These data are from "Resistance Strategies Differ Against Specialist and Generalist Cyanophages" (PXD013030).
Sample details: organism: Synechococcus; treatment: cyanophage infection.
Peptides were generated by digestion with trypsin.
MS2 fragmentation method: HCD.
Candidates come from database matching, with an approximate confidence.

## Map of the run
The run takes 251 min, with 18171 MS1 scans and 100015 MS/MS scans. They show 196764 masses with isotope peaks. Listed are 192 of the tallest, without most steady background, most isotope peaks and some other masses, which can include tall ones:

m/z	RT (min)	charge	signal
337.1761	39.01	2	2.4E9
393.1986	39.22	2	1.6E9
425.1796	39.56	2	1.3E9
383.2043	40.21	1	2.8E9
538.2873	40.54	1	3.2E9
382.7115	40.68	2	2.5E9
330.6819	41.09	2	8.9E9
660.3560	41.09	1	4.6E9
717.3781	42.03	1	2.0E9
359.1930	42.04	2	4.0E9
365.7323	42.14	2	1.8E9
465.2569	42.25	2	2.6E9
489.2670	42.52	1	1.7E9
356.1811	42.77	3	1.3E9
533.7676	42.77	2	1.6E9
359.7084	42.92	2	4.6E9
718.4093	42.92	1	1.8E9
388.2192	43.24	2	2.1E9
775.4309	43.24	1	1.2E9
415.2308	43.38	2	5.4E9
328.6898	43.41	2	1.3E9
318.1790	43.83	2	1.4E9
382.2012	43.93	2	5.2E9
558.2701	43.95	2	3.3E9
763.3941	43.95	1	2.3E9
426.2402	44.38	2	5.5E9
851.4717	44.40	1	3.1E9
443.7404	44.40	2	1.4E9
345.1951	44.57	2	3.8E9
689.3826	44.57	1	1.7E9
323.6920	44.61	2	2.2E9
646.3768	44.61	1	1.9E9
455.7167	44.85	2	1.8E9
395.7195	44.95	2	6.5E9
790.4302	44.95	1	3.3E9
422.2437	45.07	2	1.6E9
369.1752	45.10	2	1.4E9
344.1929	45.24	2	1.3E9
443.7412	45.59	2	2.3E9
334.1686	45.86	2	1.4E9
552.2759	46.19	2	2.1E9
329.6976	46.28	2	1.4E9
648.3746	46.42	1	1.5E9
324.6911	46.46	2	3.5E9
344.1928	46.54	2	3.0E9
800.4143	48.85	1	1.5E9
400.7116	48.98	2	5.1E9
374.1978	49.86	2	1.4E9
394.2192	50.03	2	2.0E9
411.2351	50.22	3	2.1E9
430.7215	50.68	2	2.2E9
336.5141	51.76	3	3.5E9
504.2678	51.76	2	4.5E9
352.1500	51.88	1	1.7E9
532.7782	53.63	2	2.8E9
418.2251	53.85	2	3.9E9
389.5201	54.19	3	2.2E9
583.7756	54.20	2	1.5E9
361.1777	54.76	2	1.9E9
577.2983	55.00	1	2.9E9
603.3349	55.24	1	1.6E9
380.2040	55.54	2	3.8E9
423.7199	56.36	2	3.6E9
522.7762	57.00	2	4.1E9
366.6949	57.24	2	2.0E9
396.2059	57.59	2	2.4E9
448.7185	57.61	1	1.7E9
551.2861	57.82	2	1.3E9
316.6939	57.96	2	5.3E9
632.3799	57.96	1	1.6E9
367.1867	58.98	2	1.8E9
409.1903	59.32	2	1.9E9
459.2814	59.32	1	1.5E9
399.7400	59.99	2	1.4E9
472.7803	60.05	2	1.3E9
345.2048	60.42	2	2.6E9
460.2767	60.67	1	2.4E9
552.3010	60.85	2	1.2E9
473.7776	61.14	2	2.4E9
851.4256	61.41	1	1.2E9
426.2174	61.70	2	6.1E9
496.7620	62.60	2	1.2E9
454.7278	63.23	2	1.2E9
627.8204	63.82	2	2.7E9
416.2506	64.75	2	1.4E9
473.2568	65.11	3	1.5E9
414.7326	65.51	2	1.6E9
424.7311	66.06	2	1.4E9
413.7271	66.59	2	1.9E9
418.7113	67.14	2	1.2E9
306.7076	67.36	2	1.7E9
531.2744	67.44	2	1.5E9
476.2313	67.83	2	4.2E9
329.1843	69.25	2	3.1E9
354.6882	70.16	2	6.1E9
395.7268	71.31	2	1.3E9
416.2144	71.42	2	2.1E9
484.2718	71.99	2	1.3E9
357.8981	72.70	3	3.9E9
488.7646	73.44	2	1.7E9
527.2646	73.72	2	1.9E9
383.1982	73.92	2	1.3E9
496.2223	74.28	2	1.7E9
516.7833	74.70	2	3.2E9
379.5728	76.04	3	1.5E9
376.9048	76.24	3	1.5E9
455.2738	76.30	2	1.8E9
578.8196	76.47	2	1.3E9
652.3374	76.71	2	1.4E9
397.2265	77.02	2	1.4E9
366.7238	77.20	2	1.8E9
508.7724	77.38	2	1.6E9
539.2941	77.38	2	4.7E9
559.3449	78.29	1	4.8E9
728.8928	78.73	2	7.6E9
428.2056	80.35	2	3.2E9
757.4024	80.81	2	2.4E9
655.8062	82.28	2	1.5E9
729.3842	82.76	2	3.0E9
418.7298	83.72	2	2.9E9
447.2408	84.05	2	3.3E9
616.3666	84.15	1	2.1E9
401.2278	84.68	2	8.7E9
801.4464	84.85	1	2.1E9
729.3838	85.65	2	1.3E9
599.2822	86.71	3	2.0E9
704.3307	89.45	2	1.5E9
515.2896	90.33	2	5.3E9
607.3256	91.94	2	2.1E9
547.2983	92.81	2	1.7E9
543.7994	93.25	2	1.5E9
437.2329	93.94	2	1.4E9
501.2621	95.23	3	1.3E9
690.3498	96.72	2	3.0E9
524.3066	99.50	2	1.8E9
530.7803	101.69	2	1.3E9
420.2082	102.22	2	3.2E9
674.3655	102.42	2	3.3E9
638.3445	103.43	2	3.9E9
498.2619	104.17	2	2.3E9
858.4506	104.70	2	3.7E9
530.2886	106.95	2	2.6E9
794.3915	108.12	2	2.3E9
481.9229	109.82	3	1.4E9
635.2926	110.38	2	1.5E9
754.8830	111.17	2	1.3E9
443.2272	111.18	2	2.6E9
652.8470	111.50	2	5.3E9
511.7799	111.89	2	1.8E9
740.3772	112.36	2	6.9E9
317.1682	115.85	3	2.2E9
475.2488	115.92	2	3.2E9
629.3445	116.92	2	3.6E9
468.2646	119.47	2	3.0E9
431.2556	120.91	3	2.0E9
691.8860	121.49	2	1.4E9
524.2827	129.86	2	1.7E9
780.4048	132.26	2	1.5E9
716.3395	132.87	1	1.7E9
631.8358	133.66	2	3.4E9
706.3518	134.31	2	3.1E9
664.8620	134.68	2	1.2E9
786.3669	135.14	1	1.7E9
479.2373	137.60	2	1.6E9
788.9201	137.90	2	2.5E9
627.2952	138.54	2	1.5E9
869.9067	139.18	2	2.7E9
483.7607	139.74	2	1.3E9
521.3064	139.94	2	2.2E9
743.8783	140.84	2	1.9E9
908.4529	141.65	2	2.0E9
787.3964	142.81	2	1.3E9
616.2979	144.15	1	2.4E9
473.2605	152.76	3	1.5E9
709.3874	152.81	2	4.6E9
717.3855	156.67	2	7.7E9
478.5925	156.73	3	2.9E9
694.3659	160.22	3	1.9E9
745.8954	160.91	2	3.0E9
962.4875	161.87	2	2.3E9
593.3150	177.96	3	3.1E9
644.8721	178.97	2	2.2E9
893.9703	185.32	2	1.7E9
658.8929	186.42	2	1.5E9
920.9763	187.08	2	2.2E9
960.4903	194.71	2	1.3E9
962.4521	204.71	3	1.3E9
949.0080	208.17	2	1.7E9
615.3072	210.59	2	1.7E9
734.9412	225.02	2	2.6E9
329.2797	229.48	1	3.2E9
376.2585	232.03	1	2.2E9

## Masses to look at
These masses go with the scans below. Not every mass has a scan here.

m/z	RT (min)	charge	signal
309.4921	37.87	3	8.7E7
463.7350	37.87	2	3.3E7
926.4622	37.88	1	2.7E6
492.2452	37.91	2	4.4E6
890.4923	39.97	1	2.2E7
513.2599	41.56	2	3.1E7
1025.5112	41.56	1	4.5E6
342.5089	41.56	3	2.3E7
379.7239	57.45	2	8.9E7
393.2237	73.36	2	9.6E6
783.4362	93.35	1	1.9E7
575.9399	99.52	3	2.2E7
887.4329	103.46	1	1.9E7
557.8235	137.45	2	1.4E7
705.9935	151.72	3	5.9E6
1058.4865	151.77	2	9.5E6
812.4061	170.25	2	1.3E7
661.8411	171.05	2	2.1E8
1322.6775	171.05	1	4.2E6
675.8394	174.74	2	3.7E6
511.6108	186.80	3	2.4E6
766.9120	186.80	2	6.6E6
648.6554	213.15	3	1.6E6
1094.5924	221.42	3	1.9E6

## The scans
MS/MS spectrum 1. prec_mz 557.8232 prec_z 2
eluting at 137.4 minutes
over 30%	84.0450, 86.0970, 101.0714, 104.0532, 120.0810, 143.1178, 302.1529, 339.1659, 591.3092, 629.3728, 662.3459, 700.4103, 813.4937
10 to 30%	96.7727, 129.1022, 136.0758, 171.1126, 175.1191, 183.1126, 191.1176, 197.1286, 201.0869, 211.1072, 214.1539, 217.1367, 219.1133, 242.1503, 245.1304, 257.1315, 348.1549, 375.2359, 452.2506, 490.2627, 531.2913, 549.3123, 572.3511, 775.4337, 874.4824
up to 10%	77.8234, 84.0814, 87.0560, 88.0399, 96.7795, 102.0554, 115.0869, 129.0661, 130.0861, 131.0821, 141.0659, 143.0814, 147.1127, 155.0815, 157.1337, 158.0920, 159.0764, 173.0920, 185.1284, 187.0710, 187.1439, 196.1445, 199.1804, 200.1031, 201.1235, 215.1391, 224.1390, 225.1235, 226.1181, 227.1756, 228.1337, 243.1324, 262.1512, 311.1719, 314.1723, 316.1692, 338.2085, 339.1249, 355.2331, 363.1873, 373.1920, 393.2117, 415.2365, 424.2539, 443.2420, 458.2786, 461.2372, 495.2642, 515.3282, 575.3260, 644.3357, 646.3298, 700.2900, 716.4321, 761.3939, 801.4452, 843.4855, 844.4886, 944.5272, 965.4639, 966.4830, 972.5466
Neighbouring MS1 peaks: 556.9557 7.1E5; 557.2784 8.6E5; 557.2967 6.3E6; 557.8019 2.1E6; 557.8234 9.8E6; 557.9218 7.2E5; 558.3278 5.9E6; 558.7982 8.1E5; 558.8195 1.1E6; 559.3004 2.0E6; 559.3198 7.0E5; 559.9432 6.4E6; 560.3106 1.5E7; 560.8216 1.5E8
Marked peaks: y1 +R = 175.1191, y5 = 515.3282, y6 +G = 572.3511, y7 +G = 629.3728, y8 +A = 700.4103, y9 +L = 813.4937, y10 +M = 944.5272, b2 +GI = 171.1126, b3 +M = 302.1529, b4 +L = 415.2365, y1-17 = 158.0920, a2 = 143.1178, p-17^2+ = 549.3123, internal-LAG = 242.1503, internal-MLA = 316.1692, internal-MLAG = 373.1920, immonium L/I = 86.0970, immonium M = 104.0532
ID: GIMLAGGGALVR (confident, 99%)

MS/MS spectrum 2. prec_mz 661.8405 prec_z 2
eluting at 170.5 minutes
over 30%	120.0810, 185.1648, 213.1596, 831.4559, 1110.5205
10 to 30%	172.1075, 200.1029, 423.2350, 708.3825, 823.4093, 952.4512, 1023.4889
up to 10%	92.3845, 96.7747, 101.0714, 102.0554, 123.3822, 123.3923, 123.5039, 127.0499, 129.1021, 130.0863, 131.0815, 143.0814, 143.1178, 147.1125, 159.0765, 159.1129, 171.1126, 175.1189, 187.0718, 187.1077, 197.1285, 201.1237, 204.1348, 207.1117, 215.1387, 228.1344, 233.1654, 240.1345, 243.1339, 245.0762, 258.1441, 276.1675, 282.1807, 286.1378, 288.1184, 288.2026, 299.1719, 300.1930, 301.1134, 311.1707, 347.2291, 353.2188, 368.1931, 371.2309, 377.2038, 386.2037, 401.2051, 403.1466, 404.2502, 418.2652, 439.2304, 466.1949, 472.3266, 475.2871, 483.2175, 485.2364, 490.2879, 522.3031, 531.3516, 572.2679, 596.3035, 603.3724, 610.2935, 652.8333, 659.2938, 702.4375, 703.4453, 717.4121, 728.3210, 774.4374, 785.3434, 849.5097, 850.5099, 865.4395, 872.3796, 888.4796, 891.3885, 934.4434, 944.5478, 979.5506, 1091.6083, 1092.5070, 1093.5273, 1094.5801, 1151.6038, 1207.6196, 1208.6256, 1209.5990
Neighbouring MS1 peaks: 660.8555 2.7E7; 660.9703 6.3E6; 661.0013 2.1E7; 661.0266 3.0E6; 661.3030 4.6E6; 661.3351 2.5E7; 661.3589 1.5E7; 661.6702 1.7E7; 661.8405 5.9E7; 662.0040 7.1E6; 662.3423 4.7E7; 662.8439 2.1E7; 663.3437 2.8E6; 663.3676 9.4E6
Marked peaks: y1 +R = 175.1189, y2 +T = 276.1675, y3 +F = 423.2350, y4 +V = 522.3031, y5 +W = 708.3825, y6 +D = 823.4093, y7 +E = 952.4512, y8 +A = 1023.4889, y9 +S = 1110.5205, y10 +V = 1209.5990, b2 +LV = 213.1596, b3 +S = 300.1930, b4 +A = 371.2309, y7-18 = 934.4434, y9-18 = 1092.5070, b3-18 = 282.1807, b4-18 = 353.2188, a2 = 185.1648, p-18^2+ = 652.8333, internal-SA-28 = 131.0815, internal-SA = 159.0765, internal-VS-28 = 159.1129, internal-VS = 187.1077, internal-VSA-18 = 240.1345, internal-ED = 245.0762, internal-VSA = 258.1441, internal-SAE = 288.1184, internal-SAED = 403.1466, immonium E = 102.0554, immonium F = 120.0810
ID: LVSAEDWVFTR (confident, 99%)
Looks chimeric with: LGGDEFVLLTEK [z=2] - y1 = 147.1125, b2 = 171.1126, b3 = 228.1344, y3 = 377.2038, y4 = 490.2879, y5 = 603.3724, y6 = 702.4375, y7 = 849.5097, y11 = 1207.6196

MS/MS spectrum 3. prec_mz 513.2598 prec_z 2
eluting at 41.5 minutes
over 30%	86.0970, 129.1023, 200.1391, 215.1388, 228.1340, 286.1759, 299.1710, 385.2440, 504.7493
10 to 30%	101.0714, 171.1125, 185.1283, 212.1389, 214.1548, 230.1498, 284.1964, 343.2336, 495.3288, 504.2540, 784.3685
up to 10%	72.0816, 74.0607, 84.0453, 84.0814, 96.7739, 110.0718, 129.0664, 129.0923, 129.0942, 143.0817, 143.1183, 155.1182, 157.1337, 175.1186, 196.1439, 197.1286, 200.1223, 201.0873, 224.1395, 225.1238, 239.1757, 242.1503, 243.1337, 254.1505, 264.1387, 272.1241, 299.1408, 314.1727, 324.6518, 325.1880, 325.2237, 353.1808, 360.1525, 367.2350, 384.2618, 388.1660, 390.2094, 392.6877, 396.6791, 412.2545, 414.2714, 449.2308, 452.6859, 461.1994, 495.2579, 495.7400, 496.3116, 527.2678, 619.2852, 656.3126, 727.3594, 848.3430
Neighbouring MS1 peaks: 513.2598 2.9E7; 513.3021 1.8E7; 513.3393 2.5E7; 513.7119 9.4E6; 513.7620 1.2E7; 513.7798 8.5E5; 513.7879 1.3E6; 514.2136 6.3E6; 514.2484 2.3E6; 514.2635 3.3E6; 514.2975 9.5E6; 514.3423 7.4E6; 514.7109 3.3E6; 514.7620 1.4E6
Marked peaks: y1 +R = 175.1186, y3 +SQ = 390.2094, y4 +H = 527.2678, y4^2+ = 264.1387, y5 +E = 656.3126, y7 +GA = 784.3685, y7^2+ = 392.6877, y8^2+ +L = 449.2308, b2 +QL = 242.1503, b3 +G = 299.1710, b2-18 = 224.1395, b2-17 = 225.1238, b4-17 = 353.1808, b6-17 = 619.2852, a1 = 101.0714, a2 = 214.1548, p-18^2+ = 504.2540, p-17^2+ = 504.7493, immonium E-18 = 84.0453, immonium L/I = 86.0970, immonium H = 110.0718
ID: QLGAEHSQR (confident, 99%)

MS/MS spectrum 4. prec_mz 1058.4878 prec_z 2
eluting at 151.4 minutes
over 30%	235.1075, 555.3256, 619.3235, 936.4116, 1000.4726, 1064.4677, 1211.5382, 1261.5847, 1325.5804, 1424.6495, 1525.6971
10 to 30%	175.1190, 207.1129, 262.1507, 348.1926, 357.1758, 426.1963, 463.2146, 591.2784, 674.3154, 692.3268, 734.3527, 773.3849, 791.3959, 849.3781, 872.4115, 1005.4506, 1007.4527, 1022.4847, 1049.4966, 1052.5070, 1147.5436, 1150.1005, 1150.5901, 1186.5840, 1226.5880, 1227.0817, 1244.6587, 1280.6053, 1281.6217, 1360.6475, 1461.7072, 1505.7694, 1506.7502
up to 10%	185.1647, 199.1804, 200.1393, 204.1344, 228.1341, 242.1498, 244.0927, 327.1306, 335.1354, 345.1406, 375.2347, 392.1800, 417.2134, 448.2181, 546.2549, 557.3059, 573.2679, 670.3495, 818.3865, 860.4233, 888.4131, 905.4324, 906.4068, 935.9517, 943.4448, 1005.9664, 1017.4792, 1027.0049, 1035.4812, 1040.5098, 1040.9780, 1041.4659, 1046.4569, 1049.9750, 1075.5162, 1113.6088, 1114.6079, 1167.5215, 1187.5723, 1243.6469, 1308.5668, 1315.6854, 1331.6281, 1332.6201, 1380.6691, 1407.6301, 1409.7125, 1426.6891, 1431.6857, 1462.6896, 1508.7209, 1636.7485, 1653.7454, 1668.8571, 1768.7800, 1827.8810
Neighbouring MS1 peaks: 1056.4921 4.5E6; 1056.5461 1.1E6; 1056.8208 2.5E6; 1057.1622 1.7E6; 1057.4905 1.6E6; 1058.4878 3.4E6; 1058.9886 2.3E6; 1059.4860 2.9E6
Marked peaks: y1 +R = 175.1190, y2 +S = 262.1507, y3 +I = 375.2347, y5 +PM[Oxidation] = 619.3235, y6 +D = 734.3527, y7 +D = 849.3781, y8 +S = 936.4116, y9 +A = 1007.4527, y10 +G = 1064.4677, y11 +F = 1211.5382, y12 +N = 1325.5804, y13 +V = 1424.6495, y14 +T = 1525.6971, y15 +Q = 1653.7454, y16 +D = 1768.7800, b2 +AY = 235.1075, b3 +L = 348.1926, b4 +D = 463.2146, b5 +Q = 591.2784, b6 +T = 692.3268, b7 +V = 791.3959, b8 +N = 905.4324, b9 +F = 1052.5070, y5-64 = 555.3256, y6-64 = 670.3495, y8-64 = 872.4115, y9-64 = 943.4448, y10-64 = 1000.4726, y10-18 = 1046.4569, y11-64 = 1147.5436, y12-64 = 1261.5847, y12-17 = 1308.5668, y13-64 = 1360.6475, y13-17 = 1407.6301, y14-64 = 1461.7072, b5-18 = 573.2679, b6-18 = 674.3154, b7-18 = 773.3849, b8-17 = 888.4131, b9-17 = 1035.4812, a2 = 207.1129, p-17^2+ = 1049.9750, internal-DQ = 244.0927, internal-DQT-18 = 327.1306, internal-DQT = 345.1406, internal-LDQ = 357.1758, internal-YLD = 392.1800
ID: AYLDQTVNFGASDDPM[Oxidation]ISR (confident, 99%)

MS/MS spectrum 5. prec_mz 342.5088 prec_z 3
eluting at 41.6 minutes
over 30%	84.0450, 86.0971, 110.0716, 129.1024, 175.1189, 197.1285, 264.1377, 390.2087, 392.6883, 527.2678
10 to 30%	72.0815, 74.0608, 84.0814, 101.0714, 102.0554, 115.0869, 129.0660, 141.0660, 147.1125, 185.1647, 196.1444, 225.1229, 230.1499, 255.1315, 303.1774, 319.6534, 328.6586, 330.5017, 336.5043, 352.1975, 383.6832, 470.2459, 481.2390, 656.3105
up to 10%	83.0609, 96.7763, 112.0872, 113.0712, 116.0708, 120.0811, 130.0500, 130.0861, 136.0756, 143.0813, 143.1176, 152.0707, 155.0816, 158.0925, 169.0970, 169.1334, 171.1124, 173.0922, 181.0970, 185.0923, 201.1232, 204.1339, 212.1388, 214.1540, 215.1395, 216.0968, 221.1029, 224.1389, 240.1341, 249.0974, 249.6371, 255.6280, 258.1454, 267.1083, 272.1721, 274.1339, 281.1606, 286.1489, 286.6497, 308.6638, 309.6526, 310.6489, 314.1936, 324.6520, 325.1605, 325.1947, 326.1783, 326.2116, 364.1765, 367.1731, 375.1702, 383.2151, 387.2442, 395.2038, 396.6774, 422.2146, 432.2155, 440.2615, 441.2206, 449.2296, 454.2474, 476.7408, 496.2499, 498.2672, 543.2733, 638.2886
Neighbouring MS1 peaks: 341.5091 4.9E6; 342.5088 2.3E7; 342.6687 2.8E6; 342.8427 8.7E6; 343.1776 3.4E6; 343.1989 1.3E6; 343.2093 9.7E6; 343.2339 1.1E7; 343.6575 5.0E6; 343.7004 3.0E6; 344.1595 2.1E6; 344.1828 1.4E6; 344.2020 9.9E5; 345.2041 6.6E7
Same neutral mass as scan 3, at another charge and at about the same time. The peaks in common include scan 3's y1, y3, y4, y4^2+, y5, y7^2+ and y8^2+.
Marked peaks: y1 +R = 175.1189, y2 +Q = 303.1774, y3 +S = 390.2087, y4 +H = 527.2678, y4^2+ = 264.1377, y5 +E = 656.3105, y5^2+ = 328.6586, y6^2+ +A = 364.1765, y7^2+ +G = 392.6883, y8^2+ +L = 449.2296, y1-17 = 158.0925, y2-17 = 286.1489, y4-18^2+ = 255.1315, y5-18^2+ = 319.6534, y7-18^2+ = 383.6832, b2-18 = 224.1389, b2-17 = 225.1229, b3-18 = 281.1606, b4-18 = 352.1975, b5-18 = 481.2390, b6-18^2+ = 309.6526, a1 = 101.0714, a2 = 214.1540, p-18^3+ = 336.5043, internal-GA = 129.0660, internal-LG-28 = 143.1176, internal-LG = 171.1124, internal-SQ = 216.0968, internal-EH-18 = 249.0974, internal-EH = 267.1083, immonium E-18 = 84.0450, immonium L/I = 86.0971, immonium E = 102.0554, immonium H = 110.0716, immonium R-17 = 112.0872
ID: QLGAEHSQR (confident, 99%)

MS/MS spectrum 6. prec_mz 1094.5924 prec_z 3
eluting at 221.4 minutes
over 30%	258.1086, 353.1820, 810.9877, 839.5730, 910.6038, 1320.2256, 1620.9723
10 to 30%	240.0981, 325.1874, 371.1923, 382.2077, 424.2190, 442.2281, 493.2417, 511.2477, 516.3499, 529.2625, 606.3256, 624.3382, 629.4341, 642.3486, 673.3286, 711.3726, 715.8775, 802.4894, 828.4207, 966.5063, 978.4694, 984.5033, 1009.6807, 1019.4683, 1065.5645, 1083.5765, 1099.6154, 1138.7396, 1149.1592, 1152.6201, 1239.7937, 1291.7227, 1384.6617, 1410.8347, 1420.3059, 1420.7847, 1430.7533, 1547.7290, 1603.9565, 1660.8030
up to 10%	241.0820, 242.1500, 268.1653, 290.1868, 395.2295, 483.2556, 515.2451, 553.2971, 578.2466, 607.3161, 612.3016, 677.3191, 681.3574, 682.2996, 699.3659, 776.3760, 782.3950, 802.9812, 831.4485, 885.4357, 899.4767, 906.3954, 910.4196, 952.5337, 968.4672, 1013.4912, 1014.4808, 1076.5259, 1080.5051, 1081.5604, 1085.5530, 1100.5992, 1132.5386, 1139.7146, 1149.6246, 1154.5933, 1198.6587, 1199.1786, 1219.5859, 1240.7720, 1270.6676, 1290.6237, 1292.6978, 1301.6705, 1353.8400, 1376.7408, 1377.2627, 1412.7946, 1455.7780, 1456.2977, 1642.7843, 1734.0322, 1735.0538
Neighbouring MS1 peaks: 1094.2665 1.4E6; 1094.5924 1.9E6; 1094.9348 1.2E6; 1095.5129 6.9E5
Marked peaks: y10 = 1139.7146, y11 +T = 1240.7720, y16 = 1735.0538, y21^2+ = 1149.6246, y22^2+ +V = 1199.1786, y26^2+ = 1377.2627, y27^2+ +S = 1420.7847, y28^2+ +A = 1456.2977, b2 +EQ = 258.1086, b3 +L = 371.1923, b4 +A = 442.2281, b5 +S = 529.2625, b6 +L = 642.3486, b7 +G = 699.3659, b9 +GE = 885.4357, b10 +V = 984.5033, b11 +V = 1083.5765, b14 +GED = 1384.6617, b15 +Y = 1547.7290, b16 +L = 1660.8030, y15-18 = 1603.9565, y15-18^2+ = 802.4894, y15-17^2+ = 802.9812, b2-18 = 240.0981, b2-17 = 241.0820, b3-18 = 353.1820, b4-18 = 424.2190, b5-18 = 511.2477, b6-18 = 624.3382, b7-18 = 681.3574, b10-18 = 966.5063, b11-18 = 1065.5645, b16-18 = 1642.7843, internal-PLG = 268.1653, internal-PLGN = 382.2077, internal-PLGNT = 483.2556, internal-PLGNTE = 612.3016
ID: EQLASLGGEVVGEDYLPLGNTEVAPIIAK[Carboxymethyl]IK (doubtful, 30%); other (leaning, 70%)

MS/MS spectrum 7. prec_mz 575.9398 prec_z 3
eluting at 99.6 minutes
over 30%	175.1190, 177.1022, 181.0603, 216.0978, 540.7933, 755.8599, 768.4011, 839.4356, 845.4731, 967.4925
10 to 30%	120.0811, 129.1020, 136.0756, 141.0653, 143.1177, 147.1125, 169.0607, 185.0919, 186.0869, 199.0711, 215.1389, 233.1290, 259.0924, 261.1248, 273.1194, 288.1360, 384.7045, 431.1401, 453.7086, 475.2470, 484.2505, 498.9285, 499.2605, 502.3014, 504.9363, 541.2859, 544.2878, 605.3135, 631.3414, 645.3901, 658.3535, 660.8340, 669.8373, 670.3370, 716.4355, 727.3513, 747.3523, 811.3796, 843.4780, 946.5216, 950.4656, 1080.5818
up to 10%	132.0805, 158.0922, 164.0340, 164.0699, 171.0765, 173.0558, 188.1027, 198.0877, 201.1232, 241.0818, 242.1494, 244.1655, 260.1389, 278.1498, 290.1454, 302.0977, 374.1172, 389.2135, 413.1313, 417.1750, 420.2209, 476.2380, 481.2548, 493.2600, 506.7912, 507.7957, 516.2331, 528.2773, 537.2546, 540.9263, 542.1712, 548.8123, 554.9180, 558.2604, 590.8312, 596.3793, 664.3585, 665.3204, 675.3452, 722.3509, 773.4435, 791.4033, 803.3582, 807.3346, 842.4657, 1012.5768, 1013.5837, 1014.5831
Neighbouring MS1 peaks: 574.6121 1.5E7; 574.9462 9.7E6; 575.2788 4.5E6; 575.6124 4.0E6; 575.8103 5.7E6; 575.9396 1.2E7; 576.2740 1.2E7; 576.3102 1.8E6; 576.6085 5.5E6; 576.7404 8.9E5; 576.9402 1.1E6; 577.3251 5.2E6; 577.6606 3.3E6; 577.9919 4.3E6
Marked peaks: y1 +R = 175.1190, y2 +D = 290.1454, y3 +V = 389.2135, y4 +L = 502.3014, y5 +E = 631.3414, y6 +H = 768.4011, y6^2+ = 384.7045, y7 +A = 839.4356, y7^2+ = 420.2209, y8 +Q = 967.4925, y8^2+ = 484.2505, y9 +I = 1080.5818, y9^2+ = 540.7933, y10^2+ +E = 605.3135, y11^2+ +E = 669.8373, y12^2+ +D = 727.3513, y13^2+ +G = 755.8599, b2 +SQ = 216.0978, b3 +G = 273.1194, y1-17 = 158.0922, y8-17 = 950.4656, y8-18^2+ = 475.2470, y11-18^2+ = 660.8340, y13-17^2+ = 747.3523, y14-17^2+ = 811.3796, b2-18 = 198.0877, b2-17 = 199.0711, a2 = 188.1027, internal-GD = 173.0558, internal-QG = 186.0869, internal-EE-18 = 241.0818, internal-IQ = 242.1494, internal-EE = 259.0924, internal-GDE = 302.0977, internal-DEE = 374.1172, internal-GDEE = 431.1401, y11^2+ isotope = 670.3370
ID: SQGDEEIQAHELVDR (confident, 99%)

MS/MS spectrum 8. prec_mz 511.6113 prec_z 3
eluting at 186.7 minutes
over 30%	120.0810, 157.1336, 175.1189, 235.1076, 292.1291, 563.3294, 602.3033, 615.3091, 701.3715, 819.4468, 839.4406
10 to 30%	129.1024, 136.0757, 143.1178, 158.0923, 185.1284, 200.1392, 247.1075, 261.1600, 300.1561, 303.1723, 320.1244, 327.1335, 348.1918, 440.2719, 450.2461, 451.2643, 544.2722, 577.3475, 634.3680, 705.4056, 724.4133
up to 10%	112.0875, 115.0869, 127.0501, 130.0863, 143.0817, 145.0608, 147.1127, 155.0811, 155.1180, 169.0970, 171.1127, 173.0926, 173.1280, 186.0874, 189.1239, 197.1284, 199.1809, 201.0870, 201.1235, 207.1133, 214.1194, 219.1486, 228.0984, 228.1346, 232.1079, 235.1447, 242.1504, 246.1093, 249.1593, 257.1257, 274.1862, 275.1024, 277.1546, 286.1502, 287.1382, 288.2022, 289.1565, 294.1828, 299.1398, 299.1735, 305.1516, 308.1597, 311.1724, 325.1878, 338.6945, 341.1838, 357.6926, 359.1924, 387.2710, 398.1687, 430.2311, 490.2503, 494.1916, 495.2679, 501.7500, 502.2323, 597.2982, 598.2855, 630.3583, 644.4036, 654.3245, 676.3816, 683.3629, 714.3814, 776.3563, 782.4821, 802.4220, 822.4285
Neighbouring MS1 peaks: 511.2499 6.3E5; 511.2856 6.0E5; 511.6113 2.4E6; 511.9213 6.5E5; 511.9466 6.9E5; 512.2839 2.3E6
Marked peaks: y1 +R = 175.1189, y3 +FQ = 450.2461, y4 +L = 563.3294, y5 +A = 634.3680, y6 +A = 705.4056, y7 +N = 819.4468, b1 +[Carbamidomethyl]-S = 145.0608, b2 +T = 246.1093, b3 +L = 359.1924, b4 +A = 430.2311, b5 +N = 544.2722, b6 +A = 615.3091, b7 +V = 714.3814, y1-17 = 158.0923, y2-17 = 286.1502, y7-17 = 802.4220, b2-18 = 228.0984, b3-18 = 341.1838, b6-18 = 597.2982, b6-17 = 598.2855, internal-ANA = 257.1257, internal-LAN = 299.1735, immonium R-17 = 112.0875, immonium F = 120.0810
ID: [Carbamidomethyl]-STLANAVNAALFQR (leaning, 80%); other (doubtful, 20%)

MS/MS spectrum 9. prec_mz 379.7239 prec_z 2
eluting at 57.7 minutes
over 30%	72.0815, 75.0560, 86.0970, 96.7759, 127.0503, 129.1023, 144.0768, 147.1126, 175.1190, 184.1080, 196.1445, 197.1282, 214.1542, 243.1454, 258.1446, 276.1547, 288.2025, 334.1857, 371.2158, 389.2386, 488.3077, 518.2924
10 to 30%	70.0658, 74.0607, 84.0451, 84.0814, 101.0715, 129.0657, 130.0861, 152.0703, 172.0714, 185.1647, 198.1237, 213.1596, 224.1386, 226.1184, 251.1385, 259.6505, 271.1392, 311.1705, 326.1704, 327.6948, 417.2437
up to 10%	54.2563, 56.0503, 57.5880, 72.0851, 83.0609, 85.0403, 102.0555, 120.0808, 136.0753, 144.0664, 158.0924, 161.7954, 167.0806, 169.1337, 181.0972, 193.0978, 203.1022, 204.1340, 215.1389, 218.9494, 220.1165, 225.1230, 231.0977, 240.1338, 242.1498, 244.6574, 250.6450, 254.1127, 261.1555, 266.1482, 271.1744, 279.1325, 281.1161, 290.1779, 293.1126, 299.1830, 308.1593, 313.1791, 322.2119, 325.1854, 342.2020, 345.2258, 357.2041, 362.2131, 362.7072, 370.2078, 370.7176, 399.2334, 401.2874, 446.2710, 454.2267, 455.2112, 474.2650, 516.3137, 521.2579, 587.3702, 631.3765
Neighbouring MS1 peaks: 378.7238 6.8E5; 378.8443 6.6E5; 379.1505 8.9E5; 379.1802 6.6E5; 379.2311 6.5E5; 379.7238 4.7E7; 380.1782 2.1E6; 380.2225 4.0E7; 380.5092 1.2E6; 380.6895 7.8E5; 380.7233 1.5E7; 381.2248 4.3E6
Marked peaks: y1 +K = 147.1126, y2 +E = 276.1547, y3 +L = 389.2386, y4 +V = 488.3077, y4^2+ = 244.6574, y5 +V = 587.3702, b2 +NG = 172.0714, b3 +V = 271.1392, b4 +V = 370.2078, y1-18 = 129.1023, y1-17 = 130.0861, y2-18 = 258.1446, b3-17 = 254.1127, a2 = 144.0768, a3 = 243.1454, p-18^2+ = 370.7176, internal-VL-28 = 185.1647, internal-VL = 213.1596, internal-VLE = 342.2020, immonium V = 72.0815, immonium E-18 = 84.0451, immonium K-17 = 84.0814, immonium L/I = 86.0970, immonium E = 102.0555
ID: NGVVLEK (fairly confident, 95%)

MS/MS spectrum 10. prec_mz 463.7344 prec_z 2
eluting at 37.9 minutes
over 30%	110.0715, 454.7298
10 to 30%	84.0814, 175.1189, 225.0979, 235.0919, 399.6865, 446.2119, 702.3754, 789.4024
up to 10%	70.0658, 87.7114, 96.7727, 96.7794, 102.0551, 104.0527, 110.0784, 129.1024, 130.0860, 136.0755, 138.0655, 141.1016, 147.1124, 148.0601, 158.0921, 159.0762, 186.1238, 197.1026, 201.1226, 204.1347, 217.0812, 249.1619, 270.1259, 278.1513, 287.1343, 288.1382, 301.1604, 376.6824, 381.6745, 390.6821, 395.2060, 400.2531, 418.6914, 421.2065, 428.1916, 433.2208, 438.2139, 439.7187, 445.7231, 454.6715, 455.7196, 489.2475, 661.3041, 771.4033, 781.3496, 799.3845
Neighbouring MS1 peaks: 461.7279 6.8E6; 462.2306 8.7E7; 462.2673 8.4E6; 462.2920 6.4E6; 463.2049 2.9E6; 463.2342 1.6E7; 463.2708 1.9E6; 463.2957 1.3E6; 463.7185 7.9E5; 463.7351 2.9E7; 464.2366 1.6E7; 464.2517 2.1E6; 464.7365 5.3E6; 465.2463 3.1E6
Marked peaks: y1 +K = 147.1124, y2 +M = 278.1513, y5 +PGG = 489.2475, y7 +GR = 702.3754, y8 +S = 789.4024, y8^2+ = 395.2060, b2 +HS = 225.0979, b8^2+ = 390.6821, y1-18 = 129.1024, y1-17 = 130.0860, b6-17^2+ = 288.1382, b8-18^2+ = 381.6745, a2 = 197.1026, p-18^2+ = 454.7298, internal-SGR = 301.1604, immonium P = 70.0658, immonium K-17 = 84.0814, immonium M = 104.0527, immonium H = 110.0715
ID: HSGRPGGMK (fairly confident, 95%)

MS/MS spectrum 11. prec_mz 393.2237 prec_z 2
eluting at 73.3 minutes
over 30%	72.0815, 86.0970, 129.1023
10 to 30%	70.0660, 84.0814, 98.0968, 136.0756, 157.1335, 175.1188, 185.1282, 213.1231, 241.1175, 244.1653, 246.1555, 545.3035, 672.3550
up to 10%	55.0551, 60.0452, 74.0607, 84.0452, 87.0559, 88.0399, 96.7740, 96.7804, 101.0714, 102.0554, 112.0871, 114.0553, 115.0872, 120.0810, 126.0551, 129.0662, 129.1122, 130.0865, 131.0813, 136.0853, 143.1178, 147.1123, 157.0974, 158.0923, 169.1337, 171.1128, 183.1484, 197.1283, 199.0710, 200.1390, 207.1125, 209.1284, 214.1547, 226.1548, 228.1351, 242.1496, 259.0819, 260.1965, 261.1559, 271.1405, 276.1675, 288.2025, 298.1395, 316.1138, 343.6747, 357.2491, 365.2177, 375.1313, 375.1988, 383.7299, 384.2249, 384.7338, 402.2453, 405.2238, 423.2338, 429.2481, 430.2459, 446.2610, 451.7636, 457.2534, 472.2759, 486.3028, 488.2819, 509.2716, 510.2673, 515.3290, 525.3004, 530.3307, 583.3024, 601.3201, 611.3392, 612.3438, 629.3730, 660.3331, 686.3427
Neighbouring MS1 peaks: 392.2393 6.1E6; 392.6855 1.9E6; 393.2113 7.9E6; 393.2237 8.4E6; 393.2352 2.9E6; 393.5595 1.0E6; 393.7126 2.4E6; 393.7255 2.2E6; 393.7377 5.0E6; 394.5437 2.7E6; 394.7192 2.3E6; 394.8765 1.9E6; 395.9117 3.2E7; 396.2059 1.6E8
Marked peaks: y1 +K = 147.1123, y2 +P = 244.1653, y3 +L = 357.2491, y4 +D = 472.2759, y5 +E = 601.3201, y6 +A = 672.3550, b2 +LA = 185.1282, y1-18 = 129.1023, y1-17 = 130.0865, y2-18 = 226.1548, y5-18 = 583.3024, a2 = 157.1335, internal-AED = 316.1138, immonium P = 70.0660, immonium E-18 = 84.0452, immonium K-17 = 84.0814, immonium L/I = 86.0970, immonium D = 88.0399, immonium E = 102.0554
ID: LAEDLPK (confident, 99%)
Looks chimeric with: GVNLQVR [z=2] - b2 = 157.0974, y1 = 175.1188, b3 = 271.1405, b4 = 384.2249, y3 = 402.2453, y4 = 515.3290, y5 = 629.3730

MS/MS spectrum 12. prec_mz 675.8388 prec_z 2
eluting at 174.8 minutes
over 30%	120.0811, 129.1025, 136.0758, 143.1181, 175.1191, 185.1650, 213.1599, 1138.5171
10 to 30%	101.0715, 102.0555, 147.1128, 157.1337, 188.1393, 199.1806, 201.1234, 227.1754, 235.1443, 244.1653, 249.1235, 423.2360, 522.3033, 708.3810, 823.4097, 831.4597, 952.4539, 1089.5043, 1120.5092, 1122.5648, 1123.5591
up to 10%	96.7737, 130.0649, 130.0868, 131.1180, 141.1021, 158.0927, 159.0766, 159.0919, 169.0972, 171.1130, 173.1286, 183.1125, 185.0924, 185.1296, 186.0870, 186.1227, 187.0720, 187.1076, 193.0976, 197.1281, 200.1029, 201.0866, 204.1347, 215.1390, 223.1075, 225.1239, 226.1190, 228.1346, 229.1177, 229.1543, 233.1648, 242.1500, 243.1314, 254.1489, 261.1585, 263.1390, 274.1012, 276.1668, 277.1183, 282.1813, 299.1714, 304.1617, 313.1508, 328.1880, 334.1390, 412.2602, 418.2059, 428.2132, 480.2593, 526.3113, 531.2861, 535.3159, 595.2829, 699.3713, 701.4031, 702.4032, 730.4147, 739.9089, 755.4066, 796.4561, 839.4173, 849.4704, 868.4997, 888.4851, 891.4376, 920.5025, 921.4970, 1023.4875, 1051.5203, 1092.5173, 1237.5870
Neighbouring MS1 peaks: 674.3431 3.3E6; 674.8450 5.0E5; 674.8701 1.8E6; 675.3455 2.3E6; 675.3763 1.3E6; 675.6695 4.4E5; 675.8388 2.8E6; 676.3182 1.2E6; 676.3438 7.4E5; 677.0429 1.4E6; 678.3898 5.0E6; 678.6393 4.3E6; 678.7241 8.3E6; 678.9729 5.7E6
Relative to scan 2, the neutral mass is about 28.00 Da heavier. The peaks in common include scan 2's y1, y2, y3, y4, y5, y6, y7 and y8. Shifted by that mass: that scan's b3 to 328.1880, y9 to 1138.5171, y10 to 1237.5870.
Marked peaks: y1 +R = 175.1191, y2 +T = 276.1668, y3 +F = 423.2360, y4 +V = 522.3033, y5 +W = 708.3810, y6 +D = 823.4097, y7 +E = 952.4539, y8 +A = 1023.4875, y9 +S[Formyl] = 1138.5171, y10 +V = 1237.5870, b2 +LV = 213.1599, b3 +S[Formyl] = 328.1880, y1-17 = 158.0927, y9-18 = 1120.5092, a2 = 185.1650, immonium E = 102.0555, immonium F = 120.0811, immonium W = 159.0919
ID: LVS[Formyl]AEDWVFTR (fairly confident, 90%)

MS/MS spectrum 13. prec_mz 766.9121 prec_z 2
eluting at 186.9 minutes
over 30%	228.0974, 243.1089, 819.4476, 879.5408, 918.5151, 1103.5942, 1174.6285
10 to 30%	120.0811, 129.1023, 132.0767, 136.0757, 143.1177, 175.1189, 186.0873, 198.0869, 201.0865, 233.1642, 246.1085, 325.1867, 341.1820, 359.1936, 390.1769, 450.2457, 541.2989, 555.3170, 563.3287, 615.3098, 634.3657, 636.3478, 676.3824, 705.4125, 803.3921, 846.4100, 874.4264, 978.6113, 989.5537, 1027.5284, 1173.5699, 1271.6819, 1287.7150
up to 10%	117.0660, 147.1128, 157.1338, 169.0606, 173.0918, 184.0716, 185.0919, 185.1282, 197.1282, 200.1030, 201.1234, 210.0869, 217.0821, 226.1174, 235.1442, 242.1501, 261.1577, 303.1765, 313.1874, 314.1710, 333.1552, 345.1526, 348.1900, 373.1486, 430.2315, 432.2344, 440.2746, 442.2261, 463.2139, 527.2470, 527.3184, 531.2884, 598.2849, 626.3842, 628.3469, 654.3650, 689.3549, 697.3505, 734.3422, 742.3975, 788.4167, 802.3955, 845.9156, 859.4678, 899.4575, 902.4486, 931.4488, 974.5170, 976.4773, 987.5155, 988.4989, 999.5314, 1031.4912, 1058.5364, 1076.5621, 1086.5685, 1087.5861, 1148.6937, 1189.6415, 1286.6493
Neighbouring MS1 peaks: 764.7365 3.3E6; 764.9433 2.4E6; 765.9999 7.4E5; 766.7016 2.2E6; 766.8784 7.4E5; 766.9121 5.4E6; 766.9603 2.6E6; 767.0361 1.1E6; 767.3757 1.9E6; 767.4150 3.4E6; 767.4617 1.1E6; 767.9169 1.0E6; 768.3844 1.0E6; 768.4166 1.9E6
Marked peaks: y1 +R = 175.1189, y2 +Q = 303.1765, y3 +F = 450.2457, y4 +L = 563.3287, y5 +A = 634.3657, y7 +NA = 819.4476, y8 +V = 918.5151, y9 +A = 989.5537, y10 +N = 1103.5942, y11 +A = 1174.6285, y12 +L = 1287.7150, b2 +[Carbamidomethyl]-ST = 246.1085, b3 +L = 359.1936, b4 +A = 430.2315, b6 +NA = 615.3098, b9 +VNA = 899.4575, y3-18 = 432.2344, y10-17 = 1086.5685, b2-18 = 228.0974, b3-18 = 341.1820, b5-17 = 527.2470, b6-17 = 598.2849, b7-17 = 697.3505, a1 = 117.0660, immonium F = 120.0811
ID: [Carbamidomethyl]-STLANAVNAALFQR (tentative, 55%); other (tentative, 45%)

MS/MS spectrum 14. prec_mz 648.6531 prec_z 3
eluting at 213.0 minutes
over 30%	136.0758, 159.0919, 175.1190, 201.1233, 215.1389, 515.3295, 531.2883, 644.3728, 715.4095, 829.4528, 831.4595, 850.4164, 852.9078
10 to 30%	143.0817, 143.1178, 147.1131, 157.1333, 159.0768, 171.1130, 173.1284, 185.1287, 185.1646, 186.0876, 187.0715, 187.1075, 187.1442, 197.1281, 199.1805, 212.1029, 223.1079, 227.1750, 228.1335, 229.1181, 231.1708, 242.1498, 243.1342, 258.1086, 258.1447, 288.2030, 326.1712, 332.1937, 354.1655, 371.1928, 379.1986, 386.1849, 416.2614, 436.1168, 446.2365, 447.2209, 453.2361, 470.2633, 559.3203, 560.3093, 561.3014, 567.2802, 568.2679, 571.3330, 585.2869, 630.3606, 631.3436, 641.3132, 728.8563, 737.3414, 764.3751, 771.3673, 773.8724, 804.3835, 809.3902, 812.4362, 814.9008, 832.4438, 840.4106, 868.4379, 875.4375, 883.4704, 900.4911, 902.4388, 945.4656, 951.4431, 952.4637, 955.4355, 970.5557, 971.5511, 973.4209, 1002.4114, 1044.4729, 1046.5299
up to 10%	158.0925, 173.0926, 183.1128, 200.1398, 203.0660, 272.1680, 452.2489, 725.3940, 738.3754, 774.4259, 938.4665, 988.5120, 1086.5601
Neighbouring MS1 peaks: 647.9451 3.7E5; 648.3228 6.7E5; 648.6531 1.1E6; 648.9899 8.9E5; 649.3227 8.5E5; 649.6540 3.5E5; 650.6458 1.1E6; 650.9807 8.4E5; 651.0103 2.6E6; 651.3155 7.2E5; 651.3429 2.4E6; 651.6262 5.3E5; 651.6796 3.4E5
Marked peaks: y1 +R = 175.1190, y2 +L = 288.2030, y3 +Q = 416.2614, y4 +D = 531.2883, y5 +L = 644.3728, y6 +A = 715.4095, y7 +N = 829.4528, y8 +A = 900.4911, y10 +DA = 1086.5601, b2 +QE = 258.1086, b3 +L = 371.1928, b4 +V = 470.2633, b5 +D = 585.2869, b6 +W = 771.3673, b8 +SD = 973.4209, b9 +A = 1044.4729, y1-17 = 158.0925, y8-17 = 883.4704, b3-17 = 354.1655, b4-18 = 452.2489, b4-17 = 453.2361, b5-18 = 567.2802, immonium W = 159.0919
ID: QELVDWSDAANALDQLR (confident, 99%)

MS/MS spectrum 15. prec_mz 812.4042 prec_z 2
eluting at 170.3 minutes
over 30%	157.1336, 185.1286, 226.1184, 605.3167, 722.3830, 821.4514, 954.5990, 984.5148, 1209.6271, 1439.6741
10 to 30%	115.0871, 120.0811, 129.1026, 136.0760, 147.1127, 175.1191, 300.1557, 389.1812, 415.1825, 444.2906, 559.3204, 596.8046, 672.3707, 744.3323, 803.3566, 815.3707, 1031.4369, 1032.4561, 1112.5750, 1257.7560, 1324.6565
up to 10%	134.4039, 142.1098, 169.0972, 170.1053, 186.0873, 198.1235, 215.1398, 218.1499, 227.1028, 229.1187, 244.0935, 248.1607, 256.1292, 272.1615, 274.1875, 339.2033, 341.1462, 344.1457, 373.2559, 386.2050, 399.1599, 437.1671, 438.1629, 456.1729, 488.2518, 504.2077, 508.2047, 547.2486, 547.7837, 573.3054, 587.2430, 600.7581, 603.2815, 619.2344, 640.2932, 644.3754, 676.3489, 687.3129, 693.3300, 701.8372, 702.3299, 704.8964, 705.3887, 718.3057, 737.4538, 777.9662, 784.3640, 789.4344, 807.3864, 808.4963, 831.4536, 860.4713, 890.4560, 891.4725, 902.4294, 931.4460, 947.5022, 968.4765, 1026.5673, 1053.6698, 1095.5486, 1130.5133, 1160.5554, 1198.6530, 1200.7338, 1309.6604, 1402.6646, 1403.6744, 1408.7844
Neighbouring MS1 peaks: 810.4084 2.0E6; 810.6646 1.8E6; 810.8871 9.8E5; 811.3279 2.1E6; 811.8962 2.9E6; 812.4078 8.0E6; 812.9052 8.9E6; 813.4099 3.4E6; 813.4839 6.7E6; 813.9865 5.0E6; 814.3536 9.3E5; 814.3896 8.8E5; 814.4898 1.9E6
Marked peaks: y1 +R = 175.1191, y2 +V = 274.1875, y3 +V = 373.2559, y4 +A = 444.2906, y5 +D = 559.3204, y6 +Y = 722.3830, y7 +V = 821.4514, y8 +Y = 984.5148, y9 +Q = 1112.5750, y10 +P = 1209.6271, y10^2+ = 605.3167, y11 +D = 1324.6565, y12 +D = 1439.6741, b2 +AI = 185.1286, b3 +D = 300.1557, b4 +D = 415.1825, b6 +PQ = 640.2932, b7 +Y = 803.3566, b8 +V = 902.4294, y9-17 = 1095.5486, y9-18^2+ = 547.7837, y10-17^2+ = 596.8046, a2 = 157.1336, a3 = 272.1615, internal-PQ-28 = 198.1235, internal-PQ = 226.1184, internal-ID = 229.1187, internal-DPQ = 341.1462, internal-IDD = 344.1457, internal-PQY = 389.1812, internal-DDPQ = 456.1729, internal-PQYV = 488.2518, internal-DPQY = 504.2077, immonium Y = 136.0760
ID: AIDDPQYVYDAVVR (confident, 99%)

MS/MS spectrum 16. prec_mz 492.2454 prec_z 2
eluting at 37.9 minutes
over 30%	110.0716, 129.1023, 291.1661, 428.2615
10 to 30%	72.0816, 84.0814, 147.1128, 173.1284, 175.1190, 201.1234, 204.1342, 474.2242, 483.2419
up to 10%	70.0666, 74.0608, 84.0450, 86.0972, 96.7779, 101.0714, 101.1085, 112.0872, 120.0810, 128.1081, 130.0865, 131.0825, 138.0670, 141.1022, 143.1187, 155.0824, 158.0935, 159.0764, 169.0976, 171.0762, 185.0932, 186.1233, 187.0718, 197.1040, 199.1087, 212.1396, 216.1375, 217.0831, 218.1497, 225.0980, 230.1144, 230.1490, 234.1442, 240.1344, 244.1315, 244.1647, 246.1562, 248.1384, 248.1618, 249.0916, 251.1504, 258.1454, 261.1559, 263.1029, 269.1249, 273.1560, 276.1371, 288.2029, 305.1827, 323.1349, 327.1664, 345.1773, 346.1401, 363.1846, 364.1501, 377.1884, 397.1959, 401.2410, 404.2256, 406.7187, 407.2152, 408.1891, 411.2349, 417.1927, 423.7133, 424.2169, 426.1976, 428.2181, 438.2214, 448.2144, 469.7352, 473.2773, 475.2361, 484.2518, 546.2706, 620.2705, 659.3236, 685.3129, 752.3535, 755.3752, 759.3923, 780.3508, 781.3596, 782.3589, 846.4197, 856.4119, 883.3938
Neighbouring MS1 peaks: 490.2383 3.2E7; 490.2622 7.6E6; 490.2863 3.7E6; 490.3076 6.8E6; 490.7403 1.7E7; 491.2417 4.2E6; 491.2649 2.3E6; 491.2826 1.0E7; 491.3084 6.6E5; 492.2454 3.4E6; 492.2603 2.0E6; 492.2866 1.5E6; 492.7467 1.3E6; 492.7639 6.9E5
Marked peaks: y1 +K = 147.1128, y5 = 546.2706, y7 +GR = 759.3923, y8 +S = 846.4197, y8^2+ = 423.7133, b2 +HS = 225.0980, b4 +GR = 438.2214, y1-18 = 129.1023, y1-17 = 130.0865, a2 = 197.1040, p-18^2+ = 483.2419, immonium P = 70.0666, immonium K-17 = 84.0814, immonium K = 101.1085, immonium H = 110.0716, immonium R-17 = 112.0872
ID: HSGRPGGM[Carbamidomethyl]K (doubtful, 35%); other (leaning, 65%)

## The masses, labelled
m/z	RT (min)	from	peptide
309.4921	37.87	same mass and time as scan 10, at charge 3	HSGRPGGMK
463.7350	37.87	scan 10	HSGRPGGMK
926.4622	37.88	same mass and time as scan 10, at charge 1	HSGRPGGMK
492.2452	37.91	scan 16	HSGRPGGM[Carbamidomethyl]K (only a guess)
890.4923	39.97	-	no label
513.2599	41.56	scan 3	QLGAEHSQR
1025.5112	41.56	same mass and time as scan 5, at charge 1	QLGAEHSQR
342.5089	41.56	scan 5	QLGAEHSQR
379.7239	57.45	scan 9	NGVVLEK
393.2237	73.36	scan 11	LAEDLPK
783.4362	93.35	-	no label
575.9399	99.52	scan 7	SQGDEEIQAHELVDR
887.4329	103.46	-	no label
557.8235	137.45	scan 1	GIMLAGGGALVR
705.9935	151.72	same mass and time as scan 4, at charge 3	AYLDQTVNFGASDDPM[Oxidation]ISR
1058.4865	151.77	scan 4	AYLDQTVNFGASDDPM[Oxidation]ISR
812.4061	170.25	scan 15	AIDDPQYVYDAVVR
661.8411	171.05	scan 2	LVSAEDWVFTR
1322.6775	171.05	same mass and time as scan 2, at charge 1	LVSAEDWVFTR
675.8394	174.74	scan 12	LVS[Formyl]AEDWVFTR
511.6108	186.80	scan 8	[Carbamidomethyl]-STLANAVNAALFQR (uncertain)
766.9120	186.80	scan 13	[Carbamidomethyl]-STLANAVNAALFQR (uncertain)
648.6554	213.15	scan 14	QELVDWSDAANALDQLR
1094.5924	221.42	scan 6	EQLASLGGEVVGEDYLPLGNTEVAPIIAK[Carboxymethyl]IK (only a guess)